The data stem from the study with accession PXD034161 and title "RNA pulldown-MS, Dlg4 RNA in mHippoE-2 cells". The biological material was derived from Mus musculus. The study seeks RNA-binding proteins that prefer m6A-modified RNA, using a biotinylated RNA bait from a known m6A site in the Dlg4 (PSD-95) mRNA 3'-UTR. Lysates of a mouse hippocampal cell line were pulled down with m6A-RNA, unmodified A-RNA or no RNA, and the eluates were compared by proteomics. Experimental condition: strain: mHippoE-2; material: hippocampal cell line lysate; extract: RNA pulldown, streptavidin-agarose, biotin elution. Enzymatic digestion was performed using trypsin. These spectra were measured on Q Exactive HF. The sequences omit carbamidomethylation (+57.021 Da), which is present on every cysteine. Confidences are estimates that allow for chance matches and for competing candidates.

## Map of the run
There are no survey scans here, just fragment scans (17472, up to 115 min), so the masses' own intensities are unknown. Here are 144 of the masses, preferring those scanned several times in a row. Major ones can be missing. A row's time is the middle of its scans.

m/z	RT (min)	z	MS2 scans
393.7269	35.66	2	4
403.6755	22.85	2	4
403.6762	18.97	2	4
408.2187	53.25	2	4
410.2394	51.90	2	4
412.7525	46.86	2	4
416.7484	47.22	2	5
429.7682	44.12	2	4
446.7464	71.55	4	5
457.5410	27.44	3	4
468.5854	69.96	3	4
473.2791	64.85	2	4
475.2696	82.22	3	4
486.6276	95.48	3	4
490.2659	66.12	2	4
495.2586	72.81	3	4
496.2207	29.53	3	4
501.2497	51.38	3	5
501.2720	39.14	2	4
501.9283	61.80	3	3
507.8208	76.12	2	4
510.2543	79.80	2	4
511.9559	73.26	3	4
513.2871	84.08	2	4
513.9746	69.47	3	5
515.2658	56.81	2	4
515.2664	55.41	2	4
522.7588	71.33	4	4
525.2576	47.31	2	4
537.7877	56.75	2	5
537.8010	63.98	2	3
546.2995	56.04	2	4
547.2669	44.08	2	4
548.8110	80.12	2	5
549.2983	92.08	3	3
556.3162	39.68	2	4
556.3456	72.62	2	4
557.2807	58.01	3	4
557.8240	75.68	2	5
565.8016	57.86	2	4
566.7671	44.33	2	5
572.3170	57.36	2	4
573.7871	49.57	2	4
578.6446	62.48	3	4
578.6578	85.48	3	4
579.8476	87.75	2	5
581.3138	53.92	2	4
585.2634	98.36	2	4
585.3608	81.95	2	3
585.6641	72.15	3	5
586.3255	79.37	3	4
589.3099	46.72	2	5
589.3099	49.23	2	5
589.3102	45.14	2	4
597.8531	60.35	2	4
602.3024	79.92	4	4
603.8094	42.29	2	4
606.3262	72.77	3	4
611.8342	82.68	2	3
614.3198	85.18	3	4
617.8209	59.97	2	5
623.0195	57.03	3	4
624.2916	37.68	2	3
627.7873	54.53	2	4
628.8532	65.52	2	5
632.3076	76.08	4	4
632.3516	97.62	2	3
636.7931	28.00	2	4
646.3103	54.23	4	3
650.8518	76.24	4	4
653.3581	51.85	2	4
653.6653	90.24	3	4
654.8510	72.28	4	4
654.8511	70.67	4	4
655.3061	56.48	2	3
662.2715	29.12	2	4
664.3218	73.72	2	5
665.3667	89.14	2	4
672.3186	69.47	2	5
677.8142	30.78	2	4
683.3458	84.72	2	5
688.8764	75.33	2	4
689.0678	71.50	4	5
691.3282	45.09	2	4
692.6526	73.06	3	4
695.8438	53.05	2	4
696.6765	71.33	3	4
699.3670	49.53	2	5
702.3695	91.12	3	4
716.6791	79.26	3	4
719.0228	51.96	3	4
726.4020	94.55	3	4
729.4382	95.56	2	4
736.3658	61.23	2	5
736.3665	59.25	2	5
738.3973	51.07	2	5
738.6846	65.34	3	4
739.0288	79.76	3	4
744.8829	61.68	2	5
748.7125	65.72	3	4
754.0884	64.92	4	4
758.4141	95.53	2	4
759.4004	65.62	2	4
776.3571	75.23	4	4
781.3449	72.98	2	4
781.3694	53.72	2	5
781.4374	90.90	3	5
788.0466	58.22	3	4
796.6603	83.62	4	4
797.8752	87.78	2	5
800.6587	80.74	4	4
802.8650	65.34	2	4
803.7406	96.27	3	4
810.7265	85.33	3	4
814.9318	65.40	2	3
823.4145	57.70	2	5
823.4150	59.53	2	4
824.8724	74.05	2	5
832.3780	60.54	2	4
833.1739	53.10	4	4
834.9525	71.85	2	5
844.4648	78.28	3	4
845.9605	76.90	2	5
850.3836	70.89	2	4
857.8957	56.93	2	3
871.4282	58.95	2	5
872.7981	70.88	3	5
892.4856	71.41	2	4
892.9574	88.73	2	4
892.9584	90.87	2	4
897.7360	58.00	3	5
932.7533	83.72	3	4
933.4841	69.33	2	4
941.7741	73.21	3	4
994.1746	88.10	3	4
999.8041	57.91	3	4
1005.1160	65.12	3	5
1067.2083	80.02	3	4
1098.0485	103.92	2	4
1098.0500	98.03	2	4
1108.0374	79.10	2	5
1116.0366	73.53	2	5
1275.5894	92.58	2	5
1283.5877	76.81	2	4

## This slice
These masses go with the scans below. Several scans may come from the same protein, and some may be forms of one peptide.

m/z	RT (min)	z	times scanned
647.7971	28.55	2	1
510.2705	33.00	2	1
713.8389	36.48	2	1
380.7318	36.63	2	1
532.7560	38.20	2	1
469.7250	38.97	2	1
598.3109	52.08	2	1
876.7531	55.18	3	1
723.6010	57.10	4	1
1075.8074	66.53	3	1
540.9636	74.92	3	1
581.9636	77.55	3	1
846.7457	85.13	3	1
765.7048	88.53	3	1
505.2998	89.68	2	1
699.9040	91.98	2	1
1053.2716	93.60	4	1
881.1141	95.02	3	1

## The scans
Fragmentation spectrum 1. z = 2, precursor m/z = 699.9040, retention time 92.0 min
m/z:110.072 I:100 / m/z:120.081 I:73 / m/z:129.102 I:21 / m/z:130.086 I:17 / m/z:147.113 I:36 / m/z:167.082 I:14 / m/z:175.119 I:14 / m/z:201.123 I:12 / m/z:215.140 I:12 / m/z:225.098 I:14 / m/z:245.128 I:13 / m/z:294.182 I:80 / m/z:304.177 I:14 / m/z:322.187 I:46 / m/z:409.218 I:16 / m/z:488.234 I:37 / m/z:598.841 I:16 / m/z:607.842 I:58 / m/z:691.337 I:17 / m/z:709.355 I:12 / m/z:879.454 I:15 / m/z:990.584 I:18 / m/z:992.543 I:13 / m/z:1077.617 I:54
Sequence: ALHSILDEILFK
P(correct): 99%
Peaks accounted for:
m/z:110.072 I:100 label:imm(H) / m/z:120.081 I:73 label:imm(F) / m/z:129.102 I:21 label:y1-H2O+ / m/z:130.086 I:17 label:y1-NH3+ / m/z:147.113 I:36 label:y1+ / m/z:167.082 I:14 label:? / m/z:175.119 I:14 label:? / m/z:201.123 I:12 label:internal-SI / m/z:215.140 I:12 label:? / m/z:225.098 I:14 label:internal-HS / m/z:245.128 I:13 label:? / m/z:294.182 I:80 label:y2+ / m/z:304.177 I:14 label:b3-H2O+ / m/z:322.187 I:46 label:b3+ / m/z:409.218 I:16 label:b4+ / m/z:488.234 I:37 label:? / m/z:598.841 I:16 label:y10-H2O++ / m/z:607.842 I:58 label:y10++ / m/z:691.337 I:17 label:? / m/z:709.355 I:12 label:? / m/z:879.454 I:15 label:b8+ / m/z:990.584 I:18 label:y8+ / m/z:992.543 I:13 label:b9+ / m/z:1077.617 I:54 label:y9+

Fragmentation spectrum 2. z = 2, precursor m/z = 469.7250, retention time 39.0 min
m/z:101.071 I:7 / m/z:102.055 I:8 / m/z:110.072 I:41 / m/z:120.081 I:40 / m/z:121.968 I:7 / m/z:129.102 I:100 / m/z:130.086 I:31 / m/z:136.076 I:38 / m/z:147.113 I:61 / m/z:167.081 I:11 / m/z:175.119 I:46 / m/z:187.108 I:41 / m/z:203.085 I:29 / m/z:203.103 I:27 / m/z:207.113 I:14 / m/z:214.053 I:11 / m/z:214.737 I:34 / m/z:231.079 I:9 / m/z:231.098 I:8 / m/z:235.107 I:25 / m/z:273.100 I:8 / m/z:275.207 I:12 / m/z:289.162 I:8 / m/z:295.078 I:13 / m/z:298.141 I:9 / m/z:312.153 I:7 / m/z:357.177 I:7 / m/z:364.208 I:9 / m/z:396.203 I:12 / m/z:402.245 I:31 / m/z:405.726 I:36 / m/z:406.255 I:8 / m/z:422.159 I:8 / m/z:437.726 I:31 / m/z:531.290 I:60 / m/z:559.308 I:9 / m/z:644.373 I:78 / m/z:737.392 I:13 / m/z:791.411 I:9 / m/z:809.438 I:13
Sequence: M[Oxidation]M[Oxidation]LELNR
P(correct): 99%
Peaks accounted for:
m/z:101.071 I:7 label:? / m/z:102.055 I:8 label:imm(E) / m/z:110.072 I:41 label:? / m/z:120.081 I:40 label:? / m/z:121.968 I:7 label:? / m/z:129.102 I:100 label:? / m/z:130.086 I:31 label:? / m/z:136.076 I:38 label:? / m/z:147.113 I:61 label:? / m/z:167.081 I:11 label:? / m/z:175.119 I:46 label:y1+ / m/z:187.108 I:41 label:? / m/z:203.085 I:29 label:? / m/z:203.103 I:27 label:? / m/z:207.113 I:14 label:? / m/z:214.053 I:11 label:? / m/z:214.737 I:34 label:? / m/z:231.079 I:9 label:b2-CH4SO+ / m/z:231.098 I:8 label:? / m/z:235.107 I:25 label:? / m/z:273.100 I:8 label:? / m/z:275.207 I:12 label:? / m/z:289.162 I:8 label:y2+ / m/z:295.078 I:13 label:b2+ / m/z:298.141 I:9 label:? / m/z:312.153 I:7 label:? / m/z:357.177 I:7 label:internal-ELN / m/z:364.208 I:9 label:y6-CH4SO++ / m/z:396.203 I:12 label:y6++ / m/z:402.245 I:31 label:y3+ / m/z:405.726 I:36 label:? / m/z:406.255 I:8 label:? / m/z:422.159 I:8 label:? / m/z:437.726 I:31 label:prec-CH4SO++ / m/z:531.290 I:60 label:y4+ / m/z:559.308 I:9 label:? / m/z:644.373 I:78 label:y5+ / m/z:737.392 I:13 label:? / m/z:791.411 I:9 label:y6+ / m/z:809.438 I:13 label:?

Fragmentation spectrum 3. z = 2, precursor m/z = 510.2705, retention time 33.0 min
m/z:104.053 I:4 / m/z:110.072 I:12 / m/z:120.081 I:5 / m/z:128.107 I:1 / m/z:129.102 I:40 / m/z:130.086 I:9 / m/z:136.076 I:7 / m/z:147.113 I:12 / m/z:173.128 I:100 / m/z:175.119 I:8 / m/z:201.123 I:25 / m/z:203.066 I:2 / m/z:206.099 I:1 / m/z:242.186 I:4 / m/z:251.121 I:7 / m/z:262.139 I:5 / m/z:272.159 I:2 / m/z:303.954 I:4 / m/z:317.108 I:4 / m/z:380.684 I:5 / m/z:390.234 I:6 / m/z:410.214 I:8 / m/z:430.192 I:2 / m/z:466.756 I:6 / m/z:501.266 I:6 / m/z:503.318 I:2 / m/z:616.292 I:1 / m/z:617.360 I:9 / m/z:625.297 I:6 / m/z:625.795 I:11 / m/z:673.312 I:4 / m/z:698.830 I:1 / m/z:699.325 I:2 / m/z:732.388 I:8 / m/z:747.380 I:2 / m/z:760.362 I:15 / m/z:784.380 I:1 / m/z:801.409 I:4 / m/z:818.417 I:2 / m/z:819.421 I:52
Sequence: SLSDNLKDK
P(correct): 99%
Peaks accounted for:
m/z:104.053 I:4 label:? / m/z:110.072 I:12 label:? / m/z:120.081 I:5 label:? / m/z:128.107 I:1 label:? / m/z:129.102 I:40 label:y1-H2O+ / m/z:130.086 I:9 label:y1-NH3+ / m/z:136.076 I:7 label:? / m/z:147.113 I:12 label:y1+ / m/z:173.128 I:100 label:a2+ / m/z:175.119 I:8 label:? / m/z:201.123 I:25 label:b2+ / m/z:203.066 I:2 label:internal-SD / m/z:206.099 I:1 label:? / m/z:242.186 I:4 label:internal-LK / m/z:251.121 I:7 label:? / m/z:262.139 I:5 label:y2+ / m/z:272.159 I:2 label:? / m/z:303.954 I:4 label:? / m/z:317.108 I:4 label:internal-SDN / m/z:380.684 I:5 label:? / m/z:390.234 I:6 label:y3+ / m/z:410.214 I:8 label:y7++ / m/z:430.192 I:2 label:internal-LSDN / m/z:466.756 I:6 label:y8++ / m/z:501.266 I:6 label:prec-H2O++ / m/z:503.318 I:2 label:y4+ / m/z:616.292 I:1 label:? / m/z:617.360 I:9 label:y5+ / m/z:625.297 I:6 label:? / m/z:625.795 I:11 label:? / m/z:673.312 I:4 label:? / m/z:698.830 I:1 label:? / m/z:699.325 I:2 label:? / m/z:732.388 I:8 label:y6+ / m/z:747.380 I:2 label:? / m/z:760.362 I:15 label:? / m/z:784.380 I:1 label:? / m/z:801.409 I:4 label:y7-H2O+ / m/z:818.417 I:2 label:? / m/z:819.421 I:52 label:y7+

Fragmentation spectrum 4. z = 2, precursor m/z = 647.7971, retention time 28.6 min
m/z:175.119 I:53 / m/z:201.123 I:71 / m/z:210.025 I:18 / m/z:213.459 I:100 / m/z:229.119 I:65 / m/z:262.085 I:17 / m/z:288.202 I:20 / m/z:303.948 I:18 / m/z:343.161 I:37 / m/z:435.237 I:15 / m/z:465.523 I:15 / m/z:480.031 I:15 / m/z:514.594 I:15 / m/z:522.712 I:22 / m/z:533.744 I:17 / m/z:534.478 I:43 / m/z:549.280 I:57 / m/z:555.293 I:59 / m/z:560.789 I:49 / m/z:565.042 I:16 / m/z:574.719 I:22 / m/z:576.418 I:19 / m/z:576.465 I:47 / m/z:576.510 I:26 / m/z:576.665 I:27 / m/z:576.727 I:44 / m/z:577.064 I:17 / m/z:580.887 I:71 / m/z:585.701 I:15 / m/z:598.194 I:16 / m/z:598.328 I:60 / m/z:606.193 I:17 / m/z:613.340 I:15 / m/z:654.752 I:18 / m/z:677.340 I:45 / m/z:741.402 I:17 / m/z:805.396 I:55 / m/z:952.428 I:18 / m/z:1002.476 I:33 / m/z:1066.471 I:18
Sequence: VENM[Oxidation]QQNM[Oxidation]IR
P(correct): 99%
Peaks accounted for:
m/z:175.119 I:53 label:y1+ / m/z:201.123 I:71 label:a2+ / m/z:210.025 I:18 label:? / m/z:213.459 I:100 label:? / m/z:229.119 I:65 label:b2+ / m/z:262.085 I:17 label:? / m/z:288.202 I:20 label:y2+ / m/z:303.948 I:18 label:? / m/z:343.161 I:37 label:b3+ / m/z:435.237 I:15 label:y3+ / m/z:465.523 I:15 label:? / m/z:480.031 I:15 label:? / m/z:514.594 I:15 label:? / m/z:522.712 I:22 label:? / m/z:533.744 I:17 label:y8++ / m/z:534.478 I:43 label:? / m/z:549.280 I:57 label:y4+ / m/z:555.293 I:59 label:? / m/z:560.789 I:49 label:? / m/z:565.042 I:16 label:? / m/z:574.719 I:22 label:? / m/z:576.418 I:19 label:? / m/z:576.465 I:47 label:? / m/z:576.510 I:26 label:? / m/z:576.665 I:27 label:? / m/z:576.727 I:44 label:? / m/z:577.064 I:17 label:? / m/z:580.887 I:71 label:? / m/z:585.701 I:15 label:? / m/z:598.194 I:16 label:? / m/z:598.328 I:60 label:? / m/z:606.193 I:17 label:? / m/z:613.340 I:15 label:y5-CH4SO+ / m/z:654.752 I:18 label:? / m/z:677.340 I:45 label:y5+ / m/z:741.402 I:17 label:y6-CH4SO+ / m/z:805.396 I:55 label:y6+ / m/z:952.428 I:18 label:y7+ / m/z:1002.476 I:33 label:y8-CH4SO+ / m/z:1066.471 I:18 label:y8+

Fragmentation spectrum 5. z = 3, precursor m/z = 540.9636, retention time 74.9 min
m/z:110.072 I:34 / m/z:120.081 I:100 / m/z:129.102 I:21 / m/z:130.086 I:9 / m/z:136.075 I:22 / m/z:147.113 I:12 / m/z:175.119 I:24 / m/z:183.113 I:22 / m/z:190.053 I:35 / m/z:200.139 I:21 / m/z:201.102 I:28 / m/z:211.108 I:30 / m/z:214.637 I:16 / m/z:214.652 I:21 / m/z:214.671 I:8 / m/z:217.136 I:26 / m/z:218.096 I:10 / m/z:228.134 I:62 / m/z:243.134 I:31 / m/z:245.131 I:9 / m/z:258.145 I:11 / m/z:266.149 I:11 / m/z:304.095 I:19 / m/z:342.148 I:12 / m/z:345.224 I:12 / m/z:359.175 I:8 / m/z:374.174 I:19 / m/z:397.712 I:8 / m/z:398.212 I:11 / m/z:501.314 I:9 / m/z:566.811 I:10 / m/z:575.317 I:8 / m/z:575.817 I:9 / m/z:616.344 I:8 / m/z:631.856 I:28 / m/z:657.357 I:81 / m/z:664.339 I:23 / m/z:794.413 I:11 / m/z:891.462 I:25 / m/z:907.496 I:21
Sequence: LNMLEIIHPGQVEK
P(correct): 99%
Peaks accounted for:
m/z:110.072 I:34 label:imm(H) / m/z:120.081 I:100 label:? / m/z:129.102 I:21 label:y1-H2O+ / m/z:130.086 I:9 label:y1-NH3+ / m/z:136.075 I:22 label:? / m/z:147.113 I:12 label:y1+ / m/z:175.119 I:24 label:? / m/z:183.113 I:22 label:? / m/z:190.053 I:35 label:? / m/z:200.139 I:21 label:a2+ / m/z:201.102 I:28 label:? / m/z:211.108 I:30 label:b2-NH3+ / m/z:214.637 I:16 label:? / m/z:214.652 I:21 label:? / m/z:214.671 I:8 label:? / m/z:217.136 I:26 label:internal-ML-CO / m/z:218.096 I:10 label:? / m/z:228.134 I:62 label:b2+ / m/z:243.134 I:31 label:internal-LE / m/z:245.131 I:9 label:internal-ML / m/z:258.145 I:11 label:y2-H2O+ / m/z:266.149 I:11 label:? / m/z:304.095 I:19 label:? / m/z:342.148 I:12 label:b3-NH3+ / m/z:345.224 I:12 label:? / m/z:359.175 I:8 label:b3+ / m/z:374.174 I:19 label:internal-MLE / m/z:397.712 I:8 label:y7++ / m/z:398.212 I:11 label:? / m/z:501.314 I:9 label:? / m/z:566.811 I:10 label:y10-NH3++ / m/z:575.317 I:8 label:y10++ / m/z:575.817 I:9 label:y10++ 13C / m/z:616.344 I:8 label:? / m/z:631.856 I:28 label:y11++ / m/z:657.357 I:81 label:y6+ / m/z:664.339 I:23 label:? / m/z:794.413 I:11 label:y7+ / m/z:891.462 I:25 label:? / m/z:907.496 I:21 label:y8+

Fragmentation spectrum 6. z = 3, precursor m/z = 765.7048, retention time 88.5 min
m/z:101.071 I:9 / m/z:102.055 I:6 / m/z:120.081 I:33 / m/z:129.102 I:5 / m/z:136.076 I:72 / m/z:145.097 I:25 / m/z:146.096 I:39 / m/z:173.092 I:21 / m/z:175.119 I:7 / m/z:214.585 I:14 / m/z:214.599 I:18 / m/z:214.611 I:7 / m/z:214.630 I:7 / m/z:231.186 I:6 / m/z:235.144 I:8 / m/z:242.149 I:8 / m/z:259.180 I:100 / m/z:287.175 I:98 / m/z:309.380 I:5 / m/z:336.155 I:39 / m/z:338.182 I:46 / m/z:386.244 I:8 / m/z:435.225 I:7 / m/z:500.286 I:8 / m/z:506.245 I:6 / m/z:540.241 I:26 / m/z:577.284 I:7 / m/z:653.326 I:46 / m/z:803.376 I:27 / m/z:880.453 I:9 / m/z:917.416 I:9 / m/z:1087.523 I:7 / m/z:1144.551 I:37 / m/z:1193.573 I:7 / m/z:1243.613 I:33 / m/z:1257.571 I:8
Sequence: TAYVSLQQFTEM[Oxidation]NLLSDYR
P(correct): 99%
Peaks accounted for:
m/z:101.071 I:9 label:imm(Q) / m/z:102.055 I:6 label:imm(E) / m/z:120.081 I:33 label:imm(F) / m/z:129.102 I:5 label:? / m/z:136.076 I:72 label:imm(Y) / m/z:145.097 I:25 label:a2+ / m/z:146.096 I:39 label:? / m/z:173.092 I:21 label:b2+ / m/z:175.119 I:7 label:y1+ / m/z:214.585 I:14 label:? / m/z:214.599 I:18 label:? / m/z:214.611 I:7 label:? / m/z:214.630 I:7 label:? / m/z:231.186 I:6 label:? / m/z:235.144 I:8 label:? / m/z:242.149 I:8 label:internal-LQ / m/z:259.180 I:100 label:? / m/z:287.175 I:98 label:? / m/z:309.380 I:5 label:? / m/z:336.155 I:39 label:b3+ / m/z:338.182 I:46 label:y2+ / m/z:386.244 I:8 label:? / m/z:435.225 I:7 label:b4+ / m/z:500.286 I:8 label:? / m/z:506.245 I:6 label:? / m/z:540.241 I:26 label:y4+ / m/z:577.284 I:7 label:? / m/z:653.326 I:46 label:y5+ / m/z:803.376 I:27 label:? / m/z:880.453 I:9 label:y7+ / m/z:917.416 I:9 label:? / m/z:1087.523 I:7 label:? / m/z:1144.551 I:37 label:? / m/z:1193.573 I:7 label:y10-CH4SO+ / m/z:1243.613 I:33 label:? / m/z:1257.571 I:8 label:y10+

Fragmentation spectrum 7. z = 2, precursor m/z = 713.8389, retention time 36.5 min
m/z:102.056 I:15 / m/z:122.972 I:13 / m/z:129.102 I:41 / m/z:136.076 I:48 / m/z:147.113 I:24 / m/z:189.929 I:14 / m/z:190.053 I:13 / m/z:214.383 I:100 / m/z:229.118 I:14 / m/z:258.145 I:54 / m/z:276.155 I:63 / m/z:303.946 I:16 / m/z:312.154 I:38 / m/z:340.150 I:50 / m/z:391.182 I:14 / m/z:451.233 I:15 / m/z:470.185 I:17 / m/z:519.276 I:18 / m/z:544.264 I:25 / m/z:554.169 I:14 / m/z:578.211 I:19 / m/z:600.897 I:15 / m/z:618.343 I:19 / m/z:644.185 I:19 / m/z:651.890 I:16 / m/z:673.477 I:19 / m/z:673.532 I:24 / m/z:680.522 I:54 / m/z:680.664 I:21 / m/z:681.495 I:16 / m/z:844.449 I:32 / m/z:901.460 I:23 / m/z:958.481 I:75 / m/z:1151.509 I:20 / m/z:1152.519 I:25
Sequence: [Gln->pyro-Glu]-QEVEGGPEVKDEK
P(correct): 99%
Peaks accounted for:
m/z:102.056 I:15 label:imm(E) / m/z:122.972 I:13 label:? / m/z:129.102 I:41 label:y1-H2O+ / m/z:136.076 I:48 label:? / m/z:147.113 I:24 label:y1+ / m/z:189.929 I:14 label:? / m/z:190.053 I:13 label:? / m/z:214.383 I:100 label:? / m/z:229.118 I:14 label:internal-EV / m/z:258.145 I:54 label:y2-H2O+ / m/z:276.155 I:63 label:y2+ / m/z:303.946 I:16 label:? / m/z:312.154 I:38 label:a3+ / m/z:340.150 I:50 label:b3+ / m/z:391.182 I:14 label:y3+ / m/z:451.233 I:15 label:y8++ / m/z:470.185 I:17 label:? / m/z:519.276 I:18 label:y4+ / m/z:544.264 I:25 label:y10++ / m/z:554.169 I:14 label:? / m/z:578.211 I:19 label:? / m/z:600.897 I:15 label:? / m/z:618.343 I:19 label:y5+ / m/z:644.185 I:19 label:? / m/z:651.890 I:16 label:? / m/z:673.477 I:19 label:? / m/z:673.532 I:24 label:? / m/z:680.522 I:54 label:? / m/z:680.664 I:21 label:? / m/z:681.495 I:16 label:? / m/z:844.449 I:32 label:y7+ / m/z:901.460 I:23 label:y8+ / m/z:958.481 I:75 label:y9+ / m/z:1151.509 I:20 label:b11+ / m/z:1152.519 I:25 label:b11+ 13C

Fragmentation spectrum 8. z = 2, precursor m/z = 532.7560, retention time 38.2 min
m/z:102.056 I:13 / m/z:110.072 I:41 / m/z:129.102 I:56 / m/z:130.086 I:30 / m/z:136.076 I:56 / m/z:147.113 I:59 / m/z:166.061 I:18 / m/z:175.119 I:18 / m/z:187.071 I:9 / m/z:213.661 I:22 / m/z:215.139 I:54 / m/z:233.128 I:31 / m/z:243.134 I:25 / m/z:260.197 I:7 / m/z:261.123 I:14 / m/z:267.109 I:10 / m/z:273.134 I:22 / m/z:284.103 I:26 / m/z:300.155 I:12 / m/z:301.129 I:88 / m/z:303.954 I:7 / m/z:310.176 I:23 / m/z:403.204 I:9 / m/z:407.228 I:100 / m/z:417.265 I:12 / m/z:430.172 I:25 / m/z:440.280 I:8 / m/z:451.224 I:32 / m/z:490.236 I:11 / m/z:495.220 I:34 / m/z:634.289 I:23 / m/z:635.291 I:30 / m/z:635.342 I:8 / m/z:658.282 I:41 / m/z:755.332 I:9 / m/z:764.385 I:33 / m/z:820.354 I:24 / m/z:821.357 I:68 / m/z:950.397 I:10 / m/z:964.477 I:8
Sequence: YHELDPYK
P(correct): 99%
Peaks accounted for:
m/z:102.056 I:13 label:imm(E) / m/z:110.072 I:41 label:imm(H) / m/z:129.102 I:56 label:y1-H2O+ / m/z:130.086 I:30 label:y1-NH3+ / m/z:136.076 I:56 label:imm(Y) / m/z:147.113 I:59 label:y1+ / m/z:166.061 I:18 label:? / m/z:175.119 I:18 label:? / m/z:187.071 I:9 label:? / m/z:213.661 I:22 label:? / m/z:215.139 I:54 label:internal-EL-CO / m/z:233.128 I:31 label:internal-PY-CO / m/z:243.134 I:25 label:internal-EL / m/z:260.197 I:7 label:? / m/z:261.123 I:14 label:internal-PY / m/z:267.109 I:10 label:internal-HE / m/z:273.134 I:22 label:a2+ / m/z:284.103 I:26 label:? / m/z:300.155 I:12 label:? / m/z:301.129 I:88 label:b2+ / m/z:303.954 I:7 label:? / m/z:310.176 I:23 label:y2+ / m/z:403.204 I:9 label:? / m/z:407.228 I:100 label:y3+ / m/z:417.265 I:12 label:? / m/z:430.172 I:25 label:b3+ / m/z:440.280 I:8 label:? / m/z:451.224 I:32 label:y7++ / m/z:490.236 I:11 label:? / m/z:495.220 I:34 label:internal-HELD / m/z:634.289 I:23 label:? / m/z:635.291 I:30 label:? / m/z:635.342 I:8 label:y5+ / m/z:658.282 I:41 label:b5+ / m/z:755.332 I:9 label:b6+ / m/z:764.385 I:33 label:y6+ / m/z:820.354 I:24 label:? / m/z:821.357 I:68 label:? / m/z:950.397 I:10 label:? / m/z:964.477 I:8 label:?

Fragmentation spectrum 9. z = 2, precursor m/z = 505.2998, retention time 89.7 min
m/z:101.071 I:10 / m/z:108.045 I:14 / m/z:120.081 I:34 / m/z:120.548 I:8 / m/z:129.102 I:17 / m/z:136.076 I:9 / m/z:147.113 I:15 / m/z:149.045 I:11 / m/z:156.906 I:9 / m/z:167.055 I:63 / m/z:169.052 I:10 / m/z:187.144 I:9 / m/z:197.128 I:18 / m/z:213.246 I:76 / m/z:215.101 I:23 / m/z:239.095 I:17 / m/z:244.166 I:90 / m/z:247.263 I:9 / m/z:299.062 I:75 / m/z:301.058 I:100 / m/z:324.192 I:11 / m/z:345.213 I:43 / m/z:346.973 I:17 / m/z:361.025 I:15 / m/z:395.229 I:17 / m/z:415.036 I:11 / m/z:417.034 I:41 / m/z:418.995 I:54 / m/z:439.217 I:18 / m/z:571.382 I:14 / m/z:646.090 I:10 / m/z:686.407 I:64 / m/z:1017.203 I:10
Sequence: [Gln->pyro-Glu]-QLVDLLTPK
P(correct): 99%
Peaks accounted for:
m/z:101.071 I:10 label:imm(Q) / m/z:108.045 I:14 label:? / m/z:120.081 I:34 label:? / m/z:120.548 I:8 label:? / m/z:129.102 I:17 label:y1-H2O+ / m/z:136.076 I:9 label:? / m/z:147.113 I:15 label:y1+ / m/z:149.045 I:11 label:? / m/z:156.906 I:9 label:? / m/z:167.055 I:63 label:? / m/z:169.052 I:10 label:? / m/z:187.144 I:9 label:? / m/z:197.128 I:18 label:a2+ / m/z:213.246 I:76 label:? / m/z:215.101 I:23 label:? / m/z:239.095 I:17 label:? / m/z:244.166 I:90 label:y2+ / m/z:247.263 I:9 label:? / m/z:299.062 I:75 label:? / m/z:301.058 I:100 label:? / m/z:324.192 I:11 label:b3+ / m/z:345.213 I:43 label:y3+ / m/z:346.973 I:17 label:? / m/z:361.025 I:15 label:? / m/z:395.229 I:17 label:? / m/z:415.036 I:11 label:? / m/z:417.034 I:41 label:? / m/z:418.995 I:54 label:? / m/z:439.217 I:18 label:b4+ / m/z:571.382 I:14 label:y5+ / m/z:646.090 I:10 label:? / m/z:686.407 I:64 label:y6+ / m/z:1017.203 I:10 label:?

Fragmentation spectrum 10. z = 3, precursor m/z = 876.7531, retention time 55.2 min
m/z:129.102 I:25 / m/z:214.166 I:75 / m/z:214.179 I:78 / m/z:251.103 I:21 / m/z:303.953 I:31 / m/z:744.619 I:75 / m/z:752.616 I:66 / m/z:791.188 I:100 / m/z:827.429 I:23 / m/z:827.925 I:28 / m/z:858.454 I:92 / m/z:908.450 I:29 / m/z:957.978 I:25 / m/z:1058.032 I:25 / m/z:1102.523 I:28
Sequence: [Gln->pyro-Glu]-QEADSSLVVKEEEVDEPEVKEEK
P(correct): 60%
Peaks accounted for:
m/z:129.102 I:25 label:y1-H2O+ / m/z:214.166 I:75 label:? / m/z:214.179 I:78 label:? / m/z:251.103 I:21 label:? / m/z:303.953 I:31 label:? / m/z:744.619 I:75 label:? / m/z:752.616 I:66 label:? / m/z:791.188 I:100 label:? / m/z:827.429 I:23 label:? / m/z:827.925 I:28 label:? / m/z:858.454 I:92 label:y7+ / m/z:908.450 I:29 label:y15++ / m/z:957.978 I:25 label:y16++ / m/z:1058.032 I:25 label:y18++ / m/z:1102.523 I:28 label:y9+

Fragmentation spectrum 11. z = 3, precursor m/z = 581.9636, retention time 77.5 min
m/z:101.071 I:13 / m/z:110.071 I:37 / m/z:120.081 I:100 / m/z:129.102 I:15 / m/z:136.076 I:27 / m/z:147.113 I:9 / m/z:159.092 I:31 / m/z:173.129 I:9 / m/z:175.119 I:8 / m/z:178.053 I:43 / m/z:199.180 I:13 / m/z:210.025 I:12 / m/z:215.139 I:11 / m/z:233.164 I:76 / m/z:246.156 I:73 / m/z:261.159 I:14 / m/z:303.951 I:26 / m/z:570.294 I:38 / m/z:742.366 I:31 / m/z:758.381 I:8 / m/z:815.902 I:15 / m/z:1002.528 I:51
Sequence: LFASWHGLQELTDAR
P(correct): 90%
Peaks accounted for:
m/z:101.071 I:13 label:imm(Q) / m/z:110.071 I:37 label:imm(H) / m/z:120.081 I:100 label:imm(F) / m/z:129.102 I:15 label:? / m/z:136.076 I:27 label:? / m/z:147.113 I:9 label:? / m/z:159.092 I:31 label:imm(W) / m/z:173.129 I:9 label:? / m/z:175.119 I:8 label:y1+ / m/z:178.053 I:43 label:? / m/z:199.180 I:13 label:? / m/z:210.025 I:12 label:? / m/z:215.139 I:11 label:internal-LT / m/z:233.164 I:76 label:a2+ / m/z:246.156 I:73 label:y2+ / m/z:261.159 I:14 label:b2+ / m/z:303.951 I:26 label:? / m/z:570.294 I:38 label:y10++ / m/z:742.366 I:31 label:b6+ / m/z:758.381 I:8 label:? / m/z:815.902 I:15 label:y14++ / m/z:1002.528 I:51 label:y9+

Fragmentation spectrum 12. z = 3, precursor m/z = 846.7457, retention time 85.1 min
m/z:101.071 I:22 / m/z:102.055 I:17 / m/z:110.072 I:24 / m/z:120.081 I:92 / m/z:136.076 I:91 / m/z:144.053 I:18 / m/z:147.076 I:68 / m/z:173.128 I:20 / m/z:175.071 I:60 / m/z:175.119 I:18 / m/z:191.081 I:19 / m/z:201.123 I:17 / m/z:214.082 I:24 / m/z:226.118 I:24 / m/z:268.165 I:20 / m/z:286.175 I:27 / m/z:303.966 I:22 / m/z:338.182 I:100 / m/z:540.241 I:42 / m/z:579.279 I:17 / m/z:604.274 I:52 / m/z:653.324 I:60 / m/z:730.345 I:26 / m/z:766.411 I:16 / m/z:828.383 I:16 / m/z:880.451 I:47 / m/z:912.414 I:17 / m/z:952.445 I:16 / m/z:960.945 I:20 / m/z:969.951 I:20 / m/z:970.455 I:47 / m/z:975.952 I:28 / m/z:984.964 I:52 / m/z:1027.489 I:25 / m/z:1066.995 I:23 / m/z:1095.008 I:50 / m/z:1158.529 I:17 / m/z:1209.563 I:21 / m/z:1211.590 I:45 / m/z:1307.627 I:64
Relative to scan 6, this peptide measures about 243.12 Da heavier. Shared peaks include scan 6's y1+, y2+, y4+, y5+ and y7+. Shifted by that mass: scan 6's b3+ to 579.279 (b5+ here).
Sequence: DKTAYVSLQQFTEM[Oxidation]NLLSDYR
P(correct): 90%
Peaks accounted for:
m/z:101.071 I:22 label:imm(Q) / m/z:102.055 I:17 label:imm(E) / m/z:110.072 I:24 label:? / m/z:120.081 I:92 label:imm(F) / m/z:136.076 I:91 label:imm(Y) / m/z:144.053 I:18 label:? / m/z:147.076 I:68 label:? / m/z:173.128 I:20 label:? / m/z:175.071 I:60 label:? / m/z:175.119 I:18 label:y1+ / m/z:191.081 I:19 label:? / m/z:201.123 I:17 label:? / m/z:214.082 I:24 label:? / m/z:226.118 I:24 label:b2-H2O+ / m/z:268.165 I:20 label:? / m/z:286.175 I:27 label:? / m/z:303.966 I:22 label:? / m/z:338.182 I:100 label:y2+ / m/z:540.241 I:42 label:y4+ / m/z:579.279 I:17 label:b5+ / m/z:604.274 I:52 label:? / m/z:653.324 I:60 label:y5+ / m/z:730.345 I:26 label:? / m/z:766.411 I:16 label:y6+ / m/z:828.383 I:16 label:? / m/z:880.451 I:47 label:y7+ / m/z:912.414 I:17 label:? / m/z:952.445 I:16 label:? / m/z:960.945 I:20 label:? / m/z:969.951 I:20 label:? / m/z:970.455 I:47 label:? / m/z:975.952 I:28 label:? / m/z:984.964 I:52 label:? / m/z:1027.489 I:25 label:y8+ / m/z:1066.995 I:23 label:? / m/z:1095.008 I:50 label:? / m/z:1158.529 I:17 label:? / m/z:1209.563 I:21 label:? / m/z:1211.590 I:45 label:? / m/z:1307.627 I:64 label:?

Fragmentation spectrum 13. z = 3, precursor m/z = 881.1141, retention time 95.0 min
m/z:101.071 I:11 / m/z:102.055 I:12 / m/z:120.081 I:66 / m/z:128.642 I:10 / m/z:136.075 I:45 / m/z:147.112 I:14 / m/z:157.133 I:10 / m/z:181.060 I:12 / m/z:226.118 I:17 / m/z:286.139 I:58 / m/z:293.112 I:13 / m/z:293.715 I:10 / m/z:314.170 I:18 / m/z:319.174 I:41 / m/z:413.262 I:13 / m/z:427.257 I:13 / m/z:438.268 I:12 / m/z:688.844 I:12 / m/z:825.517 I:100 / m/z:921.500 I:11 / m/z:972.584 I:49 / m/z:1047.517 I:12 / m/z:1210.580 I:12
Sequence: AAGFPQYAQLYEDSQFPINIAAVK
P(correct): 60%
Peaks accounted for:
m/z:101.071 I:11 label:imm(Q) / m/z:102.055 I:12 label:imm(E) / m/z:120.081 I:66 label:imm(F) / m/z:128.642 I:10 label:? / m/z:136.075 I:45 label:imm(Y) / m/z:147.112 I:14 label:y1+ / m/z:157.133 I:10 label:? / m/z:181.060 I:12 label:? / m/z:226.118 I:17 label:internal-PQ / m/z:286.139 I:58 label:? / m/z:293.112 I:13 label:internal-YE / m/z:293.715 I:10 label:? / m/z:314.170 I:18 label:? / m/z:319.174 I:41 label:? / m/z:413.262 I:13 label:y8++ / m/z:427.257 I:13 label:? / m/z:438.268 I:12 label:internal-PINI / m/z:688.844 I:12 label:? / m/z:825.517 I:100 label:y8+ / m/z:921.500 I:11 label:? / m/z:972.584 I:49 label:y9+ / m/z:1047.517 I:12 label:b10+ / m/z:1210.580 I:12 label:b11+

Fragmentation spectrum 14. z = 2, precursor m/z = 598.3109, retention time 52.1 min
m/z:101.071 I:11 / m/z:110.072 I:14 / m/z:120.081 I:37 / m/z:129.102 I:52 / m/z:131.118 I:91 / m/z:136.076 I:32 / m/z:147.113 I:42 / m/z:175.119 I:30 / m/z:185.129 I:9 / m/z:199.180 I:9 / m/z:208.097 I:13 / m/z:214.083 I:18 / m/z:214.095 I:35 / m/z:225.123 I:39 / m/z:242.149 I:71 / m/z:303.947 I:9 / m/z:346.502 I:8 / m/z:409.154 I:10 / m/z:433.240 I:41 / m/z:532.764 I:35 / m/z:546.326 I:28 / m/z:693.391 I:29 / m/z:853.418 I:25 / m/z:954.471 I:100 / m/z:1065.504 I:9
Sequence: LQTCFINATK
P(correct): 99%
Peaks accounted for:
m/z:101.071 I:11 label:imm(Q) / m/z:110.072 I:14 label:? / m/z:120.081 I:37 label:imm(F) / m/z:129.102 I:52 label:y1-H2O+ / m/z:131.118 I:91 label:? / m/z:136.076 I:32 label:? / m/z:147.113 I:42 label:y1+ / m/z:175.119 I:30 label:? / m/z:185.129 I:9 label:? / m/z:199.180 I:9 label:? / m/z:208.097 I:13 label:? / m/z:214.083 I:18 label:? / m/z:214.095 I:35 label:? / m/z:225.123 I:39 label:b2-NH3+ / m/z:242.149 I:71 label:b2+ / m/z:303.947 I:9 label:? / m/z:346.502 I:8 label:? / m/z:409.154 I:10 label:internal-TCF / m/z:433.240 I:41 label:y4+ / m/z:532.764 I:35 label:y9-H2O++ / m/z:546.326 I:28 label:y5+ / m/z:693.391 I:29 label:y6+ / m/z:853.418 I:25 label:y7+ / m/z:954.471 I:100 label:y8+ / m/z:1065.504 I:9 label:y9-NH3+

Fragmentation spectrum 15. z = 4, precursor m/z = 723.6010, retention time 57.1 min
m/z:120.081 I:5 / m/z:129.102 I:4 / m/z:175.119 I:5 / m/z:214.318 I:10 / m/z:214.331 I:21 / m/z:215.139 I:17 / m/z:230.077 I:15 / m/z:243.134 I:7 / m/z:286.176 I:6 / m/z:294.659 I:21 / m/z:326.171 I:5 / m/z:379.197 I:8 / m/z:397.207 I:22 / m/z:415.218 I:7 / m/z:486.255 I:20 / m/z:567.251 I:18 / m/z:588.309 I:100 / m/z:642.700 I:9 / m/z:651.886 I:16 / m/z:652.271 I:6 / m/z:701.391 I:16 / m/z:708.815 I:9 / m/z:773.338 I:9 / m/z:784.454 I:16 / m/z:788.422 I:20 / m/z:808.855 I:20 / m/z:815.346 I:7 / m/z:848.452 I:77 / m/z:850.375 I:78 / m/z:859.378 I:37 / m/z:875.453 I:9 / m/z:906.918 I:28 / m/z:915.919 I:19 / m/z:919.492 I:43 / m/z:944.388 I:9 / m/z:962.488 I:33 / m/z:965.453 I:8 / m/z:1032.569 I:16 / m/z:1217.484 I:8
Sequence: SQSGHHSADSTHALEATLVSSSLPQSTR
P(correct): 90%
Peaks accounted for:
m/z:120.081 I:5 label:? / m/z:129.102 I:4 label:? / m/z:175.119 I:5 label:y1+ / m/z:214.318 I:10 label:? / m/z:214.331 I:21 label:? / m/z:215.139 I:17 label:internal-TL / m/z:230.077 I:15 label:? / m/z:243.134 I:7 label:internal-LE / m/z:286.176 I:6 label:internal-ATL / m/z:294.659 I:21 label:y5++ / m/z:326.171 I:5 label:? / m/z:379.197 I:8 label:? / m/z:397.207 I:22 label:? / m/z:415.218 I:7 label:internal-LEAT / m/z:486.255 I:20 label:? / m/z:567.251 I:18 label:? / m/z:588.309 I:100 label:y5+ / m/z:642.700 I:9 label:? / m/z:651.886 I:16 label:? / m/z:652.271 I:6 label:b13++ / m/z:701.391 I:16 label:y6+ / m/z:708.815 I:9 label:b14++ / m/z:773.338 I:9 label:b15++ / m/z:784.454 I:16 label:? / m/z:788.422 I:20 label:y7+ / m/z:808.855 I:20 label:b16++ / m/z:815.346 I:7 label:? / m/z:848.452 I:77 label:? / m/z:850.375 I:78 label:b17-H2O++ / m/z:859.378 I:37 label:b17++ / m/z:875.453 I:9 label:y8+ / m/z:906.918 I:28 label:b18-H2O++ / m/z:915.919 I:19 label:b18++ / m/z:919.492 I:43 label:? / m/z:944.388 I:9 label:? / m/z:962.488 I:33 label:y9+ / m/z:965.453 I:8 label:b19++ / m/z:1032.569 I:16 label:? / m/z:1217.484 I:8 label:?

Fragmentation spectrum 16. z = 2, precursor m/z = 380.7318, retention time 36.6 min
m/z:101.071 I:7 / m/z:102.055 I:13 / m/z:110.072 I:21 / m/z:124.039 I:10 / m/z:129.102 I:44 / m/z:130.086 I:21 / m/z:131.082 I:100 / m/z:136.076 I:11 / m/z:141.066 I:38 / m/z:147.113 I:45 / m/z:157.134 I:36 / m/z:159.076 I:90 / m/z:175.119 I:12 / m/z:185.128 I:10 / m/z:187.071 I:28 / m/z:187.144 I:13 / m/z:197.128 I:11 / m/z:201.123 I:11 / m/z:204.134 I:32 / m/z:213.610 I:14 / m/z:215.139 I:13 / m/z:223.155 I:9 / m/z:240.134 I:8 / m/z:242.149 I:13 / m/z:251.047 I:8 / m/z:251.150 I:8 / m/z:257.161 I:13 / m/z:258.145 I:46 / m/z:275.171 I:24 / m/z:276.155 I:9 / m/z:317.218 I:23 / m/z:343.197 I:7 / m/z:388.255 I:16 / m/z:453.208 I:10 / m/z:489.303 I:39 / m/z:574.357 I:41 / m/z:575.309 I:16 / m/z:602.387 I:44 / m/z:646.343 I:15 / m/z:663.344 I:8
Sequence: SALTIQK
P(correct): 99%
Peaks accounted for:
m/z:101.071 I:7 label:imm(Q) / m/z:102.055 I:13 label:? / m/z:110.072 I:21 label:? / m/z:124.039 I:10 label:? / m/z:129.102 I:44 label:y1-H2O+ / m/z:130.086 I:21 label:y1-NH3+ / m/z:131.082 I:100 label:a2+ / m/z:136.076 I:11 label:? / m/z:141.066 I:38 label:b2-H2O+ / m/z:147.113 I:45 label:y1+ / m/z:157.134 I:36 label:internal-AL-CO / m/z:159.076 I:90 label:b2+ / m/z:175.119 I:12 label:? / m/z:185.128 I:10 label:internal-AL / m/z:187.071 I:28 label:? / m/z:187.144 I:13 label:internal-LT-CO / m/z:197.128 I:11 label:internal-LT-H2O / m/z:201.123 I:11 label:? / m/z:204.134 I:32 label:? / m/z:213.610 I:14 label:? / m/z:215.139 I:13 label:internal-LT / m/z:223.155 I:9 label:? / m/z:240.134 I:8 label:? / m/z:242.149 I:13 label:internal-IQ / m/z:251.047 I:8 label:? / m/z:251.150 I:8 label:? / m/z:257.161 I:13 label:y2-H2O+ / m/z:258.145 I:46 label:y2-NH3+ / m/z:275.171 I:24 label:y2+ / m/z:276.155 I:9 label:? / m/z:317.218 I:23 label:? / m/z:343.197 I:7 label:internal-TIQ / m/z:388.255 I:16 label:y3+ / m/z:453.208 I:10 label:? / m/z:489.303 I:39 label:y4+ / m/z:574.357 I:41 label:? / m/z:575.309 I:16 label:? / m/z:602.387 I:44 label:y5+ / m/z:646.343 I:15 label:? / m/z:663.344 I:8 label:?

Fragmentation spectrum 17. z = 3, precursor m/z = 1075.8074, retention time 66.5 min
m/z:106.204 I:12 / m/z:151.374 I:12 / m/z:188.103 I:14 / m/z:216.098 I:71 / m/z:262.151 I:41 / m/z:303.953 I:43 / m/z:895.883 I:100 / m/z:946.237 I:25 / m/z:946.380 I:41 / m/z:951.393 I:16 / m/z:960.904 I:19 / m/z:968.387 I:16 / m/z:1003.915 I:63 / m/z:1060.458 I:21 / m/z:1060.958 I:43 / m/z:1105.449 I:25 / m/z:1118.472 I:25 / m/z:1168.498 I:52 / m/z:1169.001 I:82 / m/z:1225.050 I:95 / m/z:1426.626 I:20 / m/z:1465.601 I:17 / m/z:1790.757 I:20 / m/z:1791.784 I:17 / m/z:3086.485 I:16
Sequence: NTASSESVLTDLSEPEVCSIHSESSGGSDSR picked at isotope +1
P(correct): 90%
Peaks accounted for:
m/z:106.204 I:12 label:? / m/z:151.374 I:12 label:? / m/z:188.103 I:14 label:a2+ / m/z:216.098 I:71 label:b2+ / m/z:262.151 I:41 label:y2+ / m/z:303.953 I:43 label:? / m/z:895.883 I:100 label:y17++ / m/z:946.237 I:25 label:? / m/z:946.380 I:41 label:? / m/z:951.393 I:16 label:y18-H2O++ / m/z:960.904 I:19 label:? / m/z:968.387 I:16 label:y10+ / m/z:1003.915 I:63 label:y19++ / m/z:1060.458 I:21 label:y20++ / m/z:1060.958 I:43 label:y20++ 13C / m/z:1105.449 I:25 label:y11+ / m/z:1118.472 I:25 label:? / m/z:1168.498 I:52 label:y22++ / m/z:1169.001 I:82 label:y22++ 13C / m/z:1225.050 I:95 label:y23++ / m/z:1426.626 I:20 label:? / m/z:1465.601 I:17 label:y14+ / m/z:1790.757 I:20 label:y17+ / m/z:1791.784 I:17 label:? / m/z:3086.485 I:16 label:?

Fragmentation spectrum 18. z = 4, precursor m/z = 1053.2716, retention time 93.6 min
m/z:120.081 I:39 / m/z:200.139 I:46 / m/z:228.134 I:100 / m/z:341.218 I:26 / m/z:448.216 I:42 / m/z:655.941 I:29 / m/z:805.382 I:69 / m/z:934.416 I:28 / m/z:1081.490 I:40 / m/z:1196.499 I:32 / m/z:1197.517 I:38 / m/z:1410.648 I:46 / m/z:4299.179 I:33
Sequence: NILPELQSHSTLAGDPGLSPFPSPNQVTLDFEGNSVSEGR picked at isotope +3
P(correct): 55%
Peaks accounted for:
m/z:120.081 I:39 label:imm(F) / m/z:200.139 I:46 label:a2+ / m/z:228.134 I:100 label:b2+ / m/z:341.218 I:26 label:b3+ / m/z:448.216 I:42 label:y4+ / m/z:655.941 I:29 label:? / m/z:805.382 I:69 label:y8+ / m/z:934.416 I:28 label:y9+ / m/z:1081.490 I:40 label:y10+ / m/z:1196.499 I:32 label:? / m/z:1197.517 I:38 label:? / m/z:1410.648 I:46 label:y13+ / m/z:4299.179 I:33 label:?

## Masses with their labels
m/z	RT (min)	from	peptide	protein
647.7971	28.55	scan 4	VENM[Oxidation]QQNM[Oxidation]IR	Znhit6
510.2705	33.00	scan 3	SLSDNLKDK	Znhit6
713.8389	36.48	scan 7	[Gln->pyro-Glu]-QEVEGGPEVKDEK	Znhit6
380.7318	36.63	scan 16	SALTIQK	Iqcb1
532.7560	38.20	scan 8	YHELDPYK	Znhit6
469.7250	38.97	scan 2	M[Oxidation]M[Oxidation]LELNR	Iqcb1
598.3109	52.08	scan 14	LQTCFINATK	Iqcb1
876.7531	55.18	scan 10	[Gln->pyro-Glu]-QEADSSLVVKEEEVDEPEVKEEK (uncertain)	Znhit6, if the peptide is right
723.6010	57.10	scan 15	SQSGHHSADSTHALEATLVSSSLPQSTR	Stard13
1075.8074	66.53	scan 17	NTASSESVLTDLSEPEVCSIHSESSGGSDSR picked at isotope +1	Stard13
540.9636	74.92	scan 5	LNMLEIIHPGQVEK	Iqcb1
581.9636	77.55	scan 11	LFASWHGLQELTDAR	Iqcb1
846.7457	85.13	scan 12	DKTAYVSLQQFTEM[Oxidation]NLLSDYR	Znhit6
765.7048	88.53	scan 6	TAYVSLQQFTEM[Oxidation]NLLSDYR	Znhit6
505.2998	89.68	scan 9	[Gln->pyro-Glu]-QLVDLLTPK	Iqcb1
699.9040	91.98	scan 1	ALHSILDEILFK	Iqcb1
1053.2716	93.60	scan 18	NILPELQSHSTLAGDPGLSPFPSPNQVTLDFEGNSVSEGR picked at isotope +3 (uncertain)	Stard13, if the peptide is right
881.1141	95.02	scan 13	AAGFPQYAQLYEDSQFPINIAAVK (uncertain)	Stard13, if the peptide is right

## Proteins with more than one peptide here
- Scans 1, 2, 5, 9, 11, 14 and 16: 7 peptides of IQ calmodulin-binding motif-containing protein 1 (Iqcb1, Q8BP00). These scans cover residues 122-131, 206-217, 276-284, 335-341, 368-381, 390-396 and 440-454 of its 598 residues.
- Scans 3, 4, 6, 7, 8 and 12: 6 peptides of Box C/D snoRNA protein 1 (Znhit6, Q3UFB2). These scans cover residues 92-104, 250-270 and 398-424 of its 460 residues. Scan 10 may belong here too.
- Scans 15 and 17: 2 peptides of StAR-related lipid transfer protein 13 (Stard13, Q923Q2). These scans cover residues 179-237 of its 1113 residues. Scans 13 and 18 may belong here too.